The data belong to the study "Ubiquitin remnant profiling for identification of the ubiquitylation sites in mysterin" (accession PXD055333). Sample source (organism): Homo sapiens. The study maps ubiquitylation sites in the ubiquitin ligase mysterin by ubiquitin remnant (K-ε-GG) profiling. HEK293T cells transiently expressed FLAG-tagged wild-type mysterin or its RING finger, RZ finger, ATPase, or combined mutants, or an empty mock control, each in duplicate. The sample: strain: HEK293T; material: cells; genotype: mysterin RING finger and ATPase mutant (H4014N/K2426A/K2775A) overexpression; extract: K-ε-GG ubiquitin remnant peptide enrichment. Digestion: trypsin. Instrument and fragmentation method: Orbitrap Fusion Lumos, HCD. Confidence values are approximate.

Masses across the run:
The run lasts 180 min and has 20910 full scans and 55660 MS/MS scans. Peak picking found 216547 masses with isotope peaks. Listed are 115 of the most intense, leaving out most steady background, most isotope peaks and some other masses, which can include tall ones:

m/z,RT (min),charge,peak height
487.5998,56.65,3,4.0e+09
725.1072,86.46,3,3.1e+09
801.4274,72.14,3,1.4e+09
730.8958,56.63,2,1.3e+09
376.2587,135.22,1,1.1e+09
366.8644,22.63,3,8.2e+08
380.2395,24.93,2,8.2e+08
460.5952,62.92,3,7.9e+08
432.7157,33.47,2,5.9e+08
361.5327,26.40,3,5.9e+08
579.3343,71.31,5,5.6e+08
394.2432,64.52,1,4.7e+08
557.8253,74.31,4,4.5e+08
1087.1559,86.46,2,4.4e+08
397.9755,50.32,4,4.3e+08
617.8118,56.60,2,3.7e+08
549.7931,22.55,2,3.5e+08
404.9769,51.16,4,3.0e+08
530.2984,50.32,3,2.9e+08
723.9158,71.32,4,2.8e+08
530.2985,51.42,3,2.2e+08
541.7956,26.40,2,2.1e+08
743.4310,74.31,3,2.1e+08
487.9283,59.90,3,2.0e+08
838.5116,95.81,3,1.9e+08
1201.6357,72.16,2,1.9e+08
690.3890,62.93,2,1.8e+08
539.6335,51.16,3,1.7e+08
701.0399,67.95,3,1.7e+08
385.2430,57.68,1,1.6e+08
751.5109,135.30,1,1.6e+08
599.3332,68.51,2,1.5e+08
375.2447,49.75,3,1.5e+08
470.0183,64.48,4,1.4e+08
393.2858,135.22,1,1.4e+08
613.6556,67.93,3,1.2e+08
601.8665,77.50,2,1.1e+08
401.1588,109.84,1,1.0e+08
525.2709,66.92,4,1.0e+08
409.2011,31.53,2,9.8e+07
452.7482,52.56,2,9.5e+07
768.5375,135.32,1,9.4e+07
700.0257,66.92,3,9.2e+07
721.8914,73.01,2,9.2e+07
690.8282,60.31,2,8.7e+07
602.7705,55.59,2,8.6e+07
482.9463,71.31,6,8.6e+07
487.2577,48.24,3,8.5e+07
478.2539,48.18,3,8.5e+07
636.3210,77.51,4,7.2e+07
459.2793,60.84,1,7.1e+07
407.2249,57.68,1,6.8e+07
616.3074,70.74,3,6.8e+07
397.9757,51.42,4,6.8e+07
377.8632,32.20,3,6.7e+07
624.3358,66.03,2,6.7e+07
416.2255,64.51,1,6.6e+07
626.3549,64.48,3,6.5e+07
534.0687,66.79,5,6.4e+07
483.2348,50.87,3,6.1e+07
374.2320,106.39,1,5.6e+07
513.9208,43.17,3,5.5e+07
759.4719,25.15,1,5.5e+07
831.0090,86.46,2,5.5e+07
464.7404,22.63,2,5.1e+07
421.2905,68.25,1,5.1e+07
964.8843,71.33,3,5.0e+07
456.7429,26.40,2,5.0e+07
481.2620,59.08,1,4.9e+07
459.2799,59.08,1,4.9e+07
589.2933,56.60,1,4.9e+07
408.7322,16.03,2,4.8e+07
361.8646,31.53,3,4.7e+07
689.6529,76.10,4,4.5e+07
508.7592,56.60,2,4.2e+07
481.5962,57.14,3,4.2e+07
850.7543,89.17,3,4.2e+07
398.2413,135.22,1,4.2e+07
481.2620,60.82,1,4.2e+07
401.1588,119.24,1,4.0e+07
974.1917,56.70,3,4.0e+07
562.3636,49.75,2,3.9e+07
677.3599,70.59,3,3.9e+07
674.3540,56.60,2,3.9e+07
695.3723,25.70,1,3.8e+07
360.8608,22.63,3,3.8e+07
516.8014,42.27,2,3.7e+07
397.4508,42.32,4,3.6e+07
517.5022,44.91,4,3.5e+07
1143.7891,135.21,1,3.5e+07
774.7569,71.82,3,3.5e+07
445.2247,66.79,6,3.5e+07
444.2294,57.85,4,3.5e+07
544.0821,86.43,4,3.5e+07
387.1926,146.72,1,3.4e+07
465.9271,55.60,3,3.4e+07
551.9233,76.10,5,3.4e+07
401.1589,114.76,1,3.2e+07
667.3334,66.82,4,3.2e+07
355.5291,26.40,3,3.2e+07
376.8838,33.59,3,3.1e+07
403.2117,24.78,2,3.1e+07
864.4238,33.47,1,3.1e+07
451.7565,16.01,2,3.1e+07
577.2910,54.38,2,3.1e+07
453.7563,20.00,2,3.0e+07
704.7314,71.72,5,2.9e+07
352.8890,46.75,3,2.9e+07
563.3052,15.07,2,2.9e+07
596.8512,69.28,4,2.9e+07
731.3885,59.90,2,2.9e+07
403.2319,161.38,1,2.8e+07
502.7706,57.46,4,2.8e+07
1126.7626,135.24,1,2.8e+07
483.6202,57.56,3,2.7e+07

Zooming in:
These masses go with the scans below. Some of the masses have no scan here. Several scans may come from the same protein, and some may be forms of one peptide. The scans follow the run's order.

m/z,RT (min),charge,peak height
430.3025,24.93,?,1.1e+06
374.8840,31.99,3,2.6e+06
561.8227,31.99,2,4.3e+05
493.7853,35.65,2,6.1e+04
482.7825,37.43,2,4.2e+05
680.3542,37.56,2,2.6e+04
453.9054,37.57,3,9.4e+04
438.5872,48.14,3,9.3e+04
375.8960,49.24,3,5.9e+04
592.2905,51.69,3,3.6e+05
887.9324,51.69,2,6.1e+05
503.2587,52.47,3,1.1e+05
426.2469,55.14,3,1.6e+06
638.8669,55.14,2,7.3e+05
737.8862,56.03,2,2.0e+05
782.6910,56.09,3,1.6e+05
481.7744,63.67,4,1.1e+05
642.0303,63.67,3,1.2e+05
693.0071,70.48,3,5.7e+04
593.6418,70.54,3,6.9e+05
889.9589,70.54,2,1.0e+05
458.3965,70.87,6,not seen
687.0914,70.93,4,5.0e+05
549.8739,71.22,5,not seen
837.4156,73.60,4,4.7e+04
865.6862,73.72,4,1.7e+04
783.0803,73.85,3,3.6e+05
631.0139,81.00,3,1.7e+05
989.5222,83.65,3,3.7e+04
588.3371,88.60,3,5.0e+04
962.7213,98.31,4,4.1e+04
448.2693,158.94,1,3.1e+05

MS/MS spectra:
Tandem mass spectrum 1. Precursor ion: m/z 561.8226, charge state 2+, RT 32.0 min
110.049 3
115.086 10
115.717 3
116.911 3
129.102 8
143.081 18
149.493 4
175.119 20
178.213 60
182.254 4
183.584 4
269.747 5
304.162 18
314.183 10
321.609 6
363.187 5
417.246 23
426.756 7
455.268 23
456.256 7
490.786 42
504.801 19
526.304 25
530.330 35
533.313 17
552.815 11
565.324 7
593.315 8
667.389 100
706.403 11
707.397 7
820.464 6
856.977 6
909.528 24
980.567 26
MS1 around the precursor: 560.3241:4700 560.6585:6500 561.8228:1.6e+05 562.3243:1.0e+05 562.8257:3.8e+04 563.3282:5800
Assignments:
mz,ion
175.119,y_1 +R
304.162,y_2 +E
417.246,y_3 +I
530.330,y_4 +L
667.389,y_5 +H
909.528,y_6 +K(+114.04)
455.268,y_6 2+
980.567,y_7 +A
490.786,y_7 2+
526.304,y_8 2+ +A
143.081,b_2 +AA
456.256,b_4 +AK(+114.04)
593.315,b_5 +H
706.403,b_6 +L
115.086,a_2
565.324,a_5
552.815,parent-H2O 2+
314.183,internal AK(+114.04)
Match: AAAK(+114.04)HLIER
Match confidence: 0.99
Close rivals: none close
Source protein: Ubiquitin-protein ligase E3A (UBE3A, Q05086)

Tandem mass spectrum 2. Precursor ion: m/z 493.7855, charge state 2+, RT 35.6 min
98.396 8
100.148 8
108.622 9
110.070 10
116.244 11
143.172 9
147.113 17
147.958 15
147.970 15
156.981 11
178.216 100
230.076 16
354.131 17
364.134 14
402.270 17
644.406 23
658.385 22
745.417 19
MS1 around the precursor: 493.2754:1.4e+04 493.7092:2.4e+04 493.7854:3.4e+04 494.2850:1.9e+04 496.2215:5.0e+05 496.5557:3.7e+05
Assignments:
mz,ion
147.113,y_1 +K
402.270,y_4 +LAA
644.406,y_5 +K(+114.04)
230.076,b_2 +ND
Match: NDIK(+114.04)LAAK
Match confidence: 0.90
Close rivals: none close
Source protein: Serrate RNA effector molecule homolog (SRRT, Q9BXP5)

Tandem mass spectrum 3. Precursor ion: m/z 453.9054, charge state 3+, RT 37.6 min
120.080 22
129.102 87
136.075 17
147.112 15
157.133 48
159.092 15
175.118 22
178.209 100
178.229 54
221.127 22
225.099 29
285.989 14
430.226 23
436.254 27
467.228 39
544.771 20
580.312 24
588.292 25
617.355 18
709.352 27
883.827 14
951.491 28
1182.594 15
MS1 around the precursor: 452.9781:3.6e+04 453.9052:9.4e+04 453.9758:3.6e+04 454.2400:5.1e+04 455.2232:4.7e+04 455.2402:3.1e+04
Assignments:
mz,ion
175.118,y_1 +R
467.228,y_3 +YE
580.312,y_4 +L
709.352,y_5 +E
951.491,y_6 +K(+114.04)
544.771,y_7 2+ +H
588.292,y_8 2+ +S
430.226,y_9 3+ +L
157.133,a_2
136.075,imm Y
Match: ALSHK(+114.04)ELYER
Match confidence: 0.99
Close rivals: none close
Source protein: Ribosomal biogenesis protein LAS1L (LAS1L, Q9Y4W2)

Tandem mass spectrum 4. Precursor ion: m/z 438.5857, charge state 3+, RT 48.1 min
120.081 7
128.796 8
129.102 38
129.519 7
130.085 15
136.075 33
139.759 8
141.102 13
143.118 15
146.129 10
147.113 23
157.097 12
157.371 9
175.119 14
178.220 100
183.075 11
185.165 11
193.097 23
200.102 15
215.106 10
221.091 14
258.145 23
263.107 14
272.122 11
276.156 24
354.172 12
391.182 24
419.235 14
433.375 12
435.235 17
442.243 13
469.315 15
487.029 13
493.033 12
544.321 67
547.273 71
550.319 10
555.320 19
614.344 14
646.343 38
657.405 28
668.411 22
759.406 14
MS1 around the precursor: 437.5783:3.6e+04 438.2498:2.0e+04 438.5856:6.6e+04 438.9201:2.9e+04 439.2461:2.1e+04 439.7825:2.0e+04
Assignments:
mz,ion
147.113,y_1 +K
276.156,y_2 +E
391.182,y_3 +D
547.273,y_5 +GV
646.343,y_6 +V
200.102,b_2 +AQ
442.243,b_3 +K(+114.04)
555.320,b_4 +L
668.411,b_5 +L
129.102,y_1-H2O
130.085,y_1-NH3
258.145,y_2-H2O
183.075,b_2-NH3
272.122,internal GVD
469.315,internal K(+114.04)LL
Match: AQK(+114.04)LLVGVDEK
Match confidence: 0.99
Close rivals: none close
Source protein: ATP-citrate synthase (ACLY, P53396)

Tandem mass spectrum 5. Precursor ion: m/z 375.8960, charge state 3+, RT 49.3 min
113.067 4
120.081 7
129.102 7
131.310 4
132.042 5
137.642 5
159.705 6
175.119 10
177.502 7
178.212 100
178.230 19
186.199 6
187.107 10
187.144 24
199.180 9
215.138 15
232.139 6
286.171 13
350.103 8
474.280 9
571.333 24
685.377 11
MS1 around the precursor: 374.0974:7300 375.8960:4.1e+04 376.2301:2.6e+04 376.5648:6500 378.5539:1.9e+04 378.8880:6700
Assignments:
mz,ion
175.119,y_1 +R
232.139,y_2 +G
474.280,y_3 +K(+114.04)
571.333,y_4 +P
286.171,y_4 2+
685.377,y_5 +N
215.138,b_2 +LT
187.144,a_2
Match: LTLLNPK(+114.04)GR
Match confidence: 0.99
Close rivals: none close
Source protein: ATP-citrate synthase (ACLY, P53396)

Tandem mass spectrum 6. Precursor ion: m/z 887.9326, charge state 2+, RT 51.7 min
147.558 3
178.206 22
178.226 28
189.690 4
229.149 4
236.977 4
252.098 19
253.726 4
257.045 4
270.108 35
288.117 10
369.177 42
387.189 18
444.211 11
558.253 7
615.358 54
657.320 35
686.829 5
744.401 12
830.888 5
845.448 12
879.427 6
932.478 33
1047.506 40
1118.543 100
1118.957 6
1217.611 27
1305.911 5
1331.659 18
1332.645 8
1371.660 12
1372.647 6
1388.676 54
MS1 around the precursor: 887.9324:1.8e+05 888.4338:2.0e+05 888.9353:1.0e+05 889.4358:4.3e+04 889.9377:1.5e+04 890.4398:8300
Assignments:
mz,ion
615.358,y_4
744.401,y_5 +E
845.448,y_6 +T
932.478,y_7 +S
1047.506,y_8 +D
1118.543,y_9 +A
1217.611,y_10 +V
1331.659,y_11 +N
1388.676,y_12 +G
288.117,b_3 +(+42.01)-ASS
387.189,b_4 +V
444.211,b_5 +G
558.253,b_6 +N
657.320,b_7 +V
1371.660,y_12-NH3
270.108,b_3-H2O
369.177,b_4-H2O
879.427,parent-NH3 2+
Match: (+42.01)-ASSVGNVADSTEPTK(+114.04)R
Match confidence: 0.99
Close rivals: none close
Source protein: UDP-N-acetylglucosamine--peptide N-acetylglucosaminyltransferase 110 kDa subunit (OGT, O15294)

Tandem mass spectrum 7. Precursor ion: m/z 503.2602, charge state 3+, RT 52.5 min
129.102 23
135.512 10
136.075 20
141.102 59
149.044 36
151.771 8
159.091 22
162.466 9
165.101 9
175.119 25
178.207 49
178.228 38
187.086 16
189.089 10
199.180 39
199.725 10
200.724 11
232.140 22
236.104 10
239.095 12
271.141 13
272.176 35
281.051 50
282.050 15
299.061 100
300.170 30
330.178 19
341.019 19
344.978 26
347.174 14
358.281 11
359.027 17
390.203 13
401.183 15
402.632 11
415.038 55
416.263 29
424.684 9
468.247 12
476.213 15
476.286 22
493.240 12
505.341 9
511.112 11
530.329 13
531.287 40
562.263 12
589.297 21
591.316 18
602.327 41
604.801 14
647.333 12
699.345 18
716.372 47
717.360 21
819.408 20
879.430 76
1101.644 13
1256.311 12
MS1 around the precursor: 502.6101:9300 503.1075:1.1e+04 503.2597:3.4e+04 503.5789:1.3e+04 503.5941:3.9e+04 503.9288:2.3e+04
Assignments:
mz,ion
175.119,y_1 +R
416.263,y_3 +QI
531.287,y_4 +D
602.327,y_5 +A
716.372,y_6 +N
879.430,y_7 +Y
604.801,y_9 2+ +SK(+114.04)
300.170,b_2 +LW
699.345,y_6-NH3
272.176,a_2
493.240,internal SK(+114.04)Y
136.075,imm Y
159.091,imm W
Match: LWSK(+114.04)YNADQIR
Match confidence: 0.99
Close rivals: none close
Source protein: Ubiquitin-protein ligase E3A (UBE3A, Q05086)

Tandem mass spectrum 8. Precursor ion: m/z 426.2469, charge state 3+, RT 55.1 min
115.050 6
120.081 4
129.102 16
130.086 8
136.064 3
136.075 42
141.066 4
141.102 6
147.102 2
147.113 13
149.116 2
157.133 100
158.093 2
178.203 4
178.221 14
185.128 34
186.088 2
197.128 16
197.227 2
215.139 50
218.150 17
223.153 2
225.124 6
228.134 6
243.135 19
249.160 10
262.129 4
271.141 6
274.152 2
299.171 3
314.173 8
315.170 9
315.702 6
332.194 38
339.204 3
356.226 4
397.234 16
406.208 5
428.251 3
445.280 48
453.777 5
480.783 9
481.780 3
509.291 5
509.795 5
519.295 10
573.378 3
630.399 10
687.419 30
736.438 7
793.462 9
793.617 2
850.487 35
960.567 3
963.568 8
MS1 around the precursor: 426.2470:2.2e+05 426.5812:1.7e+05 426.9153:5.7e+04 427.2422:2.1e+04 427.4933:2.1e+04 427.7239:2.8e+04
Assignments:
mz,ion
147.113,y_1 +K
218.150,y_2 +A
332.194,y_3 +N
445.280,y_4 +I
687.419,y_5 +K(+114.04)
850.487,y_6 +Y
963.568,y_7 +L
185.128,b_2 +AL
314.173,b_3 +E
129.102,y_1-H2O
130.086,y_1-NH3
315.170,y_3-NH3
428.251,y_4-NH3
157.133,a_2
158.093,internal NA-CO
186.088,internal NA
215.139,internal LE-CO
225.124,internal LE-H2O
228.134,internal IN
243.135,internal LE
299.171,internal INA
406.208,internal YK(+114.04)
519.295,internal LYK(+114.04)
136.075,imm Y
Match: ALELYK(+114.04)INAK
Match confidence: 0.99
Close rivals: none close
Source protein: Ubiquitin-protein ligase E3A (UBE3A, Q05086)

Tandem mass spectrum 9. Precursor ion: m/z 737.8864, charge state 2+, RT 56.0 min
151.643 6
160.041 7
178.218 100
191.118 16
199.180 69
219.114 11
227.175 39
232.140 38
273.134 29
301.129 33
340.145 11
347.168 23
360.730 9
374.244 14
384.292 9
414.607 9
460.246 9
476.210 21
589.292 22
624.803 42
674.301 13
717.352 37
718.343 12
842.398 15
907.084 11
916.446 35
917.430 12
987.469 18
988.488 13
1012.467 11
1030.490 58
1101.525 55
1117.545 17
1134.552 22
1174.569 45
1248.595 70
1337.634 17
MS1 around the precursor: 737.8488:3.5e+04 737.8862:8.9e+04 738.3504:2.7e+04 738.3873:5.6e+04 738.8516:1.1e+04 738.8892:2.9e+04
Assignments: no assignments
Match: not identified

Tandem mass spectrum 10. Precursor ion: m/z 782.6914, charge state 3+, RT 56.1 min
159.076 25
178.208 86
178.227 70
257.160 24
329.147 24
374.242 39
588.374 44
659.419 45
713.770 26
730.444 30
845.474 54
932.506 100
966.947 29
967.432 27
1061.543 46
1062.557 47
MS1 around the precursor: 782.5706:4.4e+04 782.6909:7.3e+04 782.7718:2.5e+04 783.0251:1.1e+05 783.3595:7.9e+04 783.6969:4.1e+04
Assignments:
mz,ion
374.242,y_3 +VQK
588.374,y_5 +TI
659.419,y_6 +A
730.444,y_7 +A
845.474,y_8 +D
932.506,y_9 +S
1061.543,y_10 +E
159.076,b_2 +TG
257.160,y_2-H2O
329.147,b_4-H2O
Match: TGSTSSK(+114.04)EDDYESDAATIVQK
Match confidence: 0.90
Close rivals: none close
Source protein: E3 ubiquitin-protein ligase UBR4 (UBR4, Q5T4S7)

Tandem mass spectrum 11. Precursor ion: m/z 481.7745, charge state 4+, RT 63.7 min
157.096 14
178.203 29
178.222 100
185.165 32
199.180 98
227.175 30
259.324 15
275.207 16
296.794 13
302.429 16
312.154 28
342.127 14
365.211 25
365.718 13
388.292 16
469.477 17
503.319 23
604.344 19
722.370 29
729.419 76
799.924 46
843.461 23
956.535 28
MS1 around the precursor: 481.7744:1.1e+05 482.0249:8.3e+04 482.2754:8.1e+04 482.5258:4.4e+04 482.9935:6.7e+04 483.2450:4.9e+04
Assignments:
mz,ion
275.207,y_2 +KK
388.292,y_3 +I
503.319,y_4 +D
729.419,y_6 +PE
365.211,y_6 2+
843.461,y_7 +N
956.535,y_8 +L
799.924,y_13 2+
604.344,y_15 3+ +LV
227.175,b_2 +LL
199.180,a_2
157.096,internal VG
342.127,internal PED
Match: LLVGVDEK(+114.04)LNPEDIKK
Match confidence: 0.99
Close rivals: none close
Source protein: ATP-citrate synthase (ACLY, P53396)

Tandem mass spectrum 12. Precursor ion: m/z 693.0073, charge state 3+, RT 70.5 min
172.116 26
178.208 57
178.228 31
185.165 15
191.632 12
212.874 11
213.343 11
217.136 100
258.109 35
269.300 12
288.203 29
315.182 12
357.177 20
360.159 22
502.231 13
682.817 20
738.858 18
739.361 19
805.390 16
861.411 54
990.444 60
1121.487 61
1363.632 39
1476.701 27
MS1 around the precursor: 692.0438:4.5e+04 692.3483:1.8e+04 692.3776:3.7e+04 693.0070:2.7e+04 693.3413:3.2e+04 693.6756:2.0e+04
Assignments:
mz,ion
288.203,y_2 +LR
861.411,y_8
990.444,y_9 +E
1121.487,y_10 +M
1363.632,y_11 +K(+114.04)
1476.701,y_12 +I
738.858,y_12 2+
360.159,b_3 +MLD
502.231,b_5 +AA
217.136,a_2
258.109,internal DAA
357.177,internal DAAV
739.361,y_12 2+ isotope
Match: MLDAAVIK(+114.04)MEGGTENDLR
Match confidence: 0.90
Close rivals: none close
Source protein: Serrate RNA effector molecule homolog (SRRT, Q9BXP5)

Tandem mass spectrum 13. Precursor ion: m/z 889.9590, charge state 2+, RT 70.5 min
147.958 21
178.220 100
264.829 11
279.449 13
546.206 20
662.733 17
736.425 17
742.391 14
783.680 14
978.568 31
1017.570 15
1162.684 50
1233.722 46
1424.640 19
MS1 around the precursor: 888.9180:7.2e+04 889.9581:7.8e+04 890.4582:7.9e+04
Assignments:
mz,ion
736.425,y_6
978.568,y_7 +K(+114.04)
1162.684,y_9 +AI
1233.722,y_10 +A
Match: MDNNAAAIK(+114.04)ALELYK
Match confidence: 0.90
Close rivals: none close
Source protein: Ubiquitin-protein ligase E3A (UBE3A, Q05086)

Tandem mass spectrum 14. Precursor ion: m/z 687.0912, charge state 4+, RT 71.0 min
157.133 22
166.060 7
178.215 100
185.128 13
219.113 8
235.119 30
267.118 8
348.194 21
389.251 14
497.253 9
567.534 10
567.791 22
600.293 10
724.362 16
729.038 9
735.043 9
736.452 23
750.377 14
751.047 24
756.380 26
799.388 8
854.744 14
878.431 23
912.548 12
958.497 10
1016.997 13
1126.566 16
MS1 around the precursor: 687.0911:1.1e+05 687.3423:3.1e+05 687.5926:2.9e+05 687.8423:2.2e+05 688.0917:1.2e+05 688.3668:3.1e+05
Assignments:
mz,ion
389.251,y_2 +K(+114.04)K
736.452,y_5 +PHL
1016.997,y_16 2+
756.380,y_18 3+ +PH
600.293,y_19 4+ +M
185.128,b_2 +LA
348.194,b_3 +Y
157.133,a_2
Match: LAYMPHTFFIGDHANM(+15.99)FPHLK(+114.04)K
Match confidence: 0.50
Close rivals: LAYM(+15.99)PHTFFIGDHANMFPHLK(+114.04)K (0.35); anything else (0.15)
The site of the modification is ambiguous.
Source protein: UDP-N-acetylglucosamine--peptide N-acetylglucosaminyltransferase 110 kDa subunit (OGT, O15294)

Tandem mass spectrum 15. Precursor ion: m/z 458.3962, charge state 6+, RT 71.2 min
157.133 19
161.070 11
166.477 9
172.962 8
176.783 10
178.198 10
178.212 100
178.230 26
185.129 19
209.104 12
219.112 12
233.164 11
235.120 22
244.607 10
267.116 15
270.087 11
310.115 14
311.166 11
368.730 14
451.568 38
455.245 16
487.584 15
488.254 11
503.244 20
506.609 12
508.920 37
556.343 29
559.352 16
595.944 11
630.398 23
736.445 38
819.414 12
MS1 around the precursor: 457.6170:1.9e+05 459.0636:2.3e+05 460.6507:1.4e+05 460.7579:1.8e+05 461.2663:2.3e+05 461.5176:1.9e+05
Assignments:
mz,ion
736.445,y_5
368.730,y_5 2+
451.568,y_10 3+
508.920,y_12 3+ +GD
819.414,y_13 2+ +I
185.129,b_2 +LA
157.133,a_2
310.115,internal GDH
Match: LAYMPHTFFIGDHANM(+15.99)FPHLK(+114.04)K
Match confidence: 0.45
Close rivals: LAYMPHTFFIGDHANM(+15.99)FPHLKK(+114.04) (0.10); anything else (0.45)
The site of the modification is ambiguous.
Source protein: UDP-N-acetylglucosamine--peptide N-acetylglucosaminyltransferase 110 kDa subunit (OGT, O15294), if the peptide is right

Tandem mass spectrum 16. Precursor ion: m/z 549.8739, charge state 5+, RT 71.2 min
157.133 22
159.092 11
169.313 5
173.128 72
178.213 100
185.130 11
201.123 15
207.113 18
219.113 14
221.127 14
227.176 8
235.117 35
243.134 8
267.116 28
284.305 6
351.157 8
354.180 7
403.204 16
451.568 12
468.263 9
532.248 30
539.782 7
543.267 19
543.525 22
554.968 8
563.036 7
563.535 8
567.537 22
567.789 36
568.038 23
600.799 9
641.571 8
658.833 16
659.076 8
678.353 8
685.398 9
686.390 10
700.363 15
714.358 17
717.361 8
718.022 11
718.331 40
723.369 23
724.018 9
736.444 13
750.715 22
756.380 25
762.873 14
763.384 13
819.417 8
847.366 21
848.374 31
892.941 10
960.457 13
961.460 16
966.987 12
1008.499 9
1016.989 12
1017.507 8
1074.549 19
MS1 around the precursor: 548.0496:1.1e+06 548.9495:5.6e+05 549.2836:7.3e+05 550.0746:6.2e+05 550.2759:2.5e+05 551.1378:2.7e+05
Assignments:
mz,ion
736.444,y_5
451.568,y_10 3+
762.873,y_12 2+ +GD
819.417,y_13 2+ +I
892.941,y_14 2+ +F
1016.989,y_16 2+ +TF
678.353,y_16 3+
724.018,y_17 3+ +H
756.380,y_18 3+ +P
185.130,b_2 +LA
961.460,b_8
1008.499,y_16-NH3 2+
157.133,a_2
Match: LAYMPHTFFIGDHANM(+15.99)FPHLK(+114.04)K
Match confidence: 0.75
Close rivals: LAYMPHTFFIGDHANM(+15.99)FPHLKK(+114.04) (0.15)
The site of the modification is ambiguous.
Source protein: UDP-N-acetylglucosamine--peptide N-acetylglucosaminyltransferase 110 kDa subunit (OGT, O15294)

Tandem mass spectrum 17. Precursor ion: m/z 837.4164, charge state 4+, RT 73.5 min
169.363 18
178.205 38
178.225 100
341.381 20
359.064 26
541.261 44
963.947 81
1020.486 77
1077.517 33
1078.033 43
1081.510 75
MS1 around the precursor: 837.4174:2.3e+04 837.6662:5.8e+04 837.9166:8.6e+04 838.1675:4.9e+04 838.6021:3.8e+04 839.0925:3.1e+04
Assignments:
mz,ion
1081.510,b_10
541.261,b_10 2+
963.947,b_17 2+
1020.486,b_18 2+ +L
Match: NGPDTERLPTSHTC(+57.02)FNVLLLPEYSSK(+114.04)EK
Match confidence: 0.50
Close rivals: NGPDTERLPTSHTC(+57.02)FNVLLLPEYSSKEK(+114.04) (0.05); anything else (0.45)
The site of the modification is ambiguous.
Source protein: Ubiquitin-protein ligase E3A (UBE3A, Q05086), if the peptide is right

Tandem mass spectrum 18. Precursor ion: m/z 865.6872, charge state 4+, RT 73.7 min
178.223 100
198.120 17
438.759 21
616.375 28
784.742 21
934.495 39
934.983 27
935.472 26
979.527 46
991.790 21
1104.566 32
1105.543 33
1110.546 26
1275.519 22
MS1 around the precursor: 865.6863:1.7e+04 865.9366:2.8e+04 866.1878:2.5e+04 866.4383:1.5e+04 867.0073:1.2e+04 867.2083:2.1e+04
Assignments:
mz,ion
616.375,y_5
979.527,y_8 +AEY
1110.546,y_9 +M
934.495,b_17 2+
1104.566,b_21 2+
Match: TLTSQDDKPLNYGHALLPGEGAAMAEYVK(+114.04)AGK
Match confidence: 0.45
Close rivals: TLTSQDDKPLNYGHALLPGEGAAMAEYVKAGK(+114.04) (0.15); anything else (0.40)
The site of the modification is ambiguous.
Source protein: NF-kappa-B-activating protein (NKAP, Q8N5F7), if the peptide is right

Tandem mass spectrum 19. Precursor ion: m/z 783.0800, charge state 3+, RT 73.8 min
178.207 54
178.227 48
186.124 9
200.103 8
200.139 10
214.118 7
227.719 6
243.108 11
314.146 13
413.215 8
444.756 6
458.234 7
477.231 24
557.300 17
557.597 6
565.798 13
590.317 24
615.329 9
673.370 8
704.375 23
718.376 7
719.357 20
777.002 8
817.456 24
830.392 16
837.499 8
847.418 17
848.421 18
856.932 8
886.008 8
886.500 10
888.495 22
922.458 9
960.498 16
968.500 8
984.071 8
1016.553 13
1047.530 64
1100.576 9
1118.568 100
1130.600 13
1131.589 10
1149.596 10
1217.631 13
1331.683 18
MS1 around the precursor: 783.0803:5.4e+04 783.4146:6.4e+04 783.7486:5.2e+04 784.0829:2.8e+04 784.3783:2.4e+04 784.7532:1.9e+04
Assignments:
mz,ion
477.231,y_5
590.317,y_6 +L
719.357,y_7 +E
847.418,y_8 +Q
960.498,y_9 +L
1047.530,y_10 +S
1118.568,y_11 +A
1217.631,y_12 +V
1331.683,y_13 +N
458.234,b_3 +TK(+114.04)N
557.300,b_4 +V
704.375,b_5 +F
817.456,b_6 +I
888.495,b_7 +A
444.756,b_7 2+
1016.553,b_8 +Q
1130.600,b_9 +N
565.798,b_9 2+
615.329,b_10 2+ +V
830.392,y_8-NH3
1100.576,y_11-H2O
186.124,internal NV-CO
200.103,internal AQ
214.118,internal NV
243.108,internal QN
314.146,internal AQN
413.215,internal AQNV
848.421,y_8 isotope
Match: TK(+114.04)NVFIAQNVASLQELGGSEK
Match confidence: 0.99
Close rivals: none close
Source protein: E3 ubiquitin-protein ligase UBR4 (UBR4, Q5T4S7)

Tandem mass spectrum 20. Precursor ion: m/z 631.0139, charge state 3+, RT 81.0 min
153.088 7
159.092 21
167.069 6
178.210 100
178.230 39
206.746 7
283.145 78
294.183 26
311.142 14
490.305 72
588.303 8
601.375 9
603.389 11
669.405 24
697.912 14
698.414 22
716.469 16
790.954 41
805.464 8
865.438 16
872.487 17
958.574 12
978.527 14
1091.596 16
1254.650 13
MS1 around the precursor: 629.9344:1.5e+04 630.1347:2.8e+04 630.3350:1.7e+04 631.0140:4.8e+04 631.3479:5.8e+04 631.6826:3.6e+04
Assignments:
mz,ion
294.183,y_2 +FK
490.305,y_4 +PV
603.389,y_5 +I
716.469,y_6 +L
669.405,y_10 2+
697.912,y_11 2+ +G
790.954,y_12 2+ +W
872.487,y_13 2+ +Y
311.142,b_2 +FY
283.145,a_2
159.092,imm W
698.414,y_11 2+ isotope
Match: FYWGHK(+114.04)EILIPVFK
Match confidence: 0.99
Close rivals: none close
Source protein: ATP-citrate synthase (ACLY, P53396)

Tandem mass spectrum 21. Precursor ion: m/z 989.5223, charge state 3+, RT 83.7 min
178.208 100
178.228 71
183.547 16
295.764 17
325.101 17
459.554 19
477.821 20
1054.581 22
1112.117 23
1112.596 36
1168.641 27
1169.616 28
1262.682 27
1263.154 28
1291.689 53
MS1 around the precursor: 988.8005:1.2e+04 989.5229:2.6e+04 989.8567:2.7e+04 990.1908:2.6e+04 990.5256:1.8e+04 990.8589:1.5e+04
Assignments:
mz,ion
1054.581,y_18 2+
1112.117,y_19 2+ +D
1168.641,y_20 2+ +L
1262.682,y_22 2+ +GM
Match: IGNTGGMLDNILASK(+114.04)LYRPGSVAYVSR
Match confidence: 0.60
Close rivals: anything else (0.40)
Source protein: ATP-citrate synthase (ACLY, P53396), if the peptide is right

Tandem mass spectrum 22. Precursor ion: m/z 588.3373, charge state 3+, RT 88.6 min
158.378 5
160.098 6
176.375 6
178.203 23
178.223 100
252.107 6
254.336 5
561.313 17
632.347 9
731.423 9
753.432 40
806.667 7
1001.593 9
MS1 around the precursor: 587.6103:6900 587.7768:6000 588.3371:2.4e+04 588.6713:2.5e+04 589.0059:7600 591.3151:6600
Assignments:
mz,ion
561.313,y_4
632.347,y_5 +A
731.423,y_6 +V
753.432,y_14 2+
Match: GSLPLSAHGIVVAWLSR
Match confidence: 0.90
Close rivals: none close
Source protein: Ribosomal biogenesis protein LAS1L (LAS1L, Q9Y4W2)

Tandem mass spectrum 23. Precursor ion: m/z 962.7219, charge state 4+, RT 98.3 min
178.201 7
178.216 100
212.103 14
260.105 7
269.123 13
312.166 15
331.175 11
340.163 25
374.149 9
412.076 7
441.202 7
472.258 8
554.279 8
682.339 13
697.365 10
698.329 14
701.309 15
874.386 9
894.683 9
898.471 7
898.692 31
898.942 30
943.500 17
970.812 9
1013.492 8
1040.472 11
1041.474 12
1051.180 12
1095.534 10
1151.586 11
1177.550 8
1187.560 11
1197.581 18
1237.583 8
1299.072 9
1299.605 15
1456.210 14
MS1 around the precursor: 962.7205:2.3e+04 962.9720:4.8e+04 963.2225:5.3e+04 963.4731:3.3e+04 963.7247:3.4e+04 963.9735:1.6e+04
Assignments:
mz,ion
472.258,y_4
943.500,y_8
1187.560,y_10 +ED
1095.534,y_18 2+
1197.581,y_30 3+
698.329,b_7
682.339,y_6-NH3
Match: SGIPDEVLQSILDQYSNKSESQK(+114.04)EDPFNIAEPR
Match confidence: 0.30
Close rivals: SGIPDEVLQSILDQYSNK(+114.04)SESQKEDPFNIAEPR (0.30); anything else (0.40)
The site of the modification is ambiguous.
Source protein: Zinc finger protein 281 (ZNF281, Q9Y2X9), if the peptide is right

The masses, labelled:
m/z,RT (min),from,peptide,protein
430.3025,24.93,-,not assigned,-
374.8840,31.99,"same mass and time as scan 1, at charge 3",AAAK(+114.04)HLIER,UBE3A
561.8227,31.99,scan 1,AAAK(+114.04)HLIER,UBE3A
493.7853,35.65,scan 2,NDIK(+114.04)LAAK,SRRT
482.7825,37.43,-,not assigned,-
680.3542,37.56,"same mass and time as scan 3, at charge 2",ALSHK(+114.04)ELYER,LAS1L
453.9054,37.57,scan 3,ALSHK(+114.04)ELYER,LAS1L
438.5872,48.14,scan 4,AQK(+114.04)LLVGVDEK,ACLY
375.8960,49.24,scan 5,LTLLNPK(+114.04)GR,ACLY
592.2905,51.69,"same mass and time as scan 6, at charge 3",(+42.01)-ASSVGNVADSTEPTK(+114.04)R,OGT
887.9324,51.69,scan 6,(+42.01)-ASSVGNVADSTEPTK(+114.04)R,OGT
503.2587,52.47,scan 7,LWSK(+114.04)YNADQIR,UBE3A
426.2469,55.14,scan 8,ALELYK(+114.04)INAK,UBE3A
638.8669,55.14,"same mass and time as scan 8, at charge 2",ALELYK(+114.04)INAK,UBE3A
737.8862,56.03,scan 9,not assigned,-
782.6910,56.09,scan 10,TGSTSSK(+114.04)EDDYESDAATIVQK,UBR4
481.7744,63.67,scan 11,LLVGVDEK(+114.04)LNPEDIKK,ACLY
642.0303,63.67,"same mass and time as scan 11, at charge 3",LLVGVDEK(+114.04)LNPEDIKK,ACLY
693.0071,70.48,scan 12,MLDAAVIK(+114.04)MEGGTENDLR,SRRT
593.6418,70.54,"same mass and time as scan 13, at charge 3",MDNNAAAIK(+114.04)ALELYK,UBE3A
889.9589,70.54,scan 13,MDNNAAAIK(+114.04)ALELYK,UBE3A
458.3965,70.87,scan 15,LAYMPHTFFIGDHANM(+15.99)FPHLK(+114.04)K (only a guess),"OGT, if the peptide is right"
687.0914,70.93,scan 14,LAYMPHTFFIGDHANM(+15.99)FPHLK(+114.04)K (site uncertain),OGT
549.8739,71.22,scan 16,LAYMPHTFFIGDHANM(+15.99)FPHLK(+114.04)K (site uncertain),OGT
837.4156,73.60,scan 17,NGPDTERLPTSHTC(+57.02)FNVLLLPEYSSK(+114.04)EK (uncertain),"UBE3A, if the peptide is right"
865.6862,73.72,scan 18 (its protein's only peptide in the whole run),TLTSQDDKPLNYGHALLPGEGAAMAEYVK(+114.04)AGK (only a guess),"NKAP, if the peptide is right (rests on one peptide)"
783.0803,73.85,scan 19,TK(+114.04)NVFIAQNVASLQELGGSEK,UBR4
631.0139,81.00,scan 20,FYWGHK(+114.04)EILIPVFK,ACLY
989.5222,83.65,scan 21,IGNTGGMLDNILASK(+114.04)LYRPGSVAYVSR (uncertain),"ACLY, if the peptide is right"
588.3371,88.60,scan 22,GSLPLSAHGIVVAWLSR,LAS1L
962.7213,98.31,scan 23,SGIPDEVLQSILDQYSNKSESQK(+114.04)EDPFNIAEPR (only a guess),"ZNF281, if the peptide is right"
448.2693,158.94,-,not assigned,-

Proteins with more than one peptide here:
- Scans 1, 7, 8 and 13: 4 peptides of Ubiquitin-protein ligase E3A (UBE3A, Q05086). These scans cover residues 27-35, 63-81 and 327-337 of its 875 residues. Scan 17 may belong here too.
- Scans 2 and 12: 2 peptides of Serrate RNA effector molecule homolog (SRRT, Q9BXP5). These scans cover residues 249-266 and 519-526 of its 876 residues.
- Scans 3 and 22: 2 peptides of Ribosomal biogenesis protein LAS1L (LAS1L, Q9Y4W2). These scans cover residues 32-48 and 259-268 of its 734 residues.
- Scans 4, 5, 11 and 20: 4 peptides of ATP-citrate synthase (ACLY, P53396). These scans cover residues 149-167, 266-274 and 541-554 of its 1101 residues. Scan 21 may belong here too.
- Scans 6, 14 and 16: 2 peptides of UDP-N-acetylglucosamine--peptide N-acetylglucosaminyltransferase 110 kDa subunit (OGT, O15294). These scans cover residues 2-17 and 696-717 of its 1046 residues. Scan 15 may belong here too.
- Scans 10 and 19: 2 peptides of E3 ubiquitin-protein ligase UBR4 (UBR4, Q5T4S7). These scans cover residues 235-255 and 360-380 of its 5183 residues.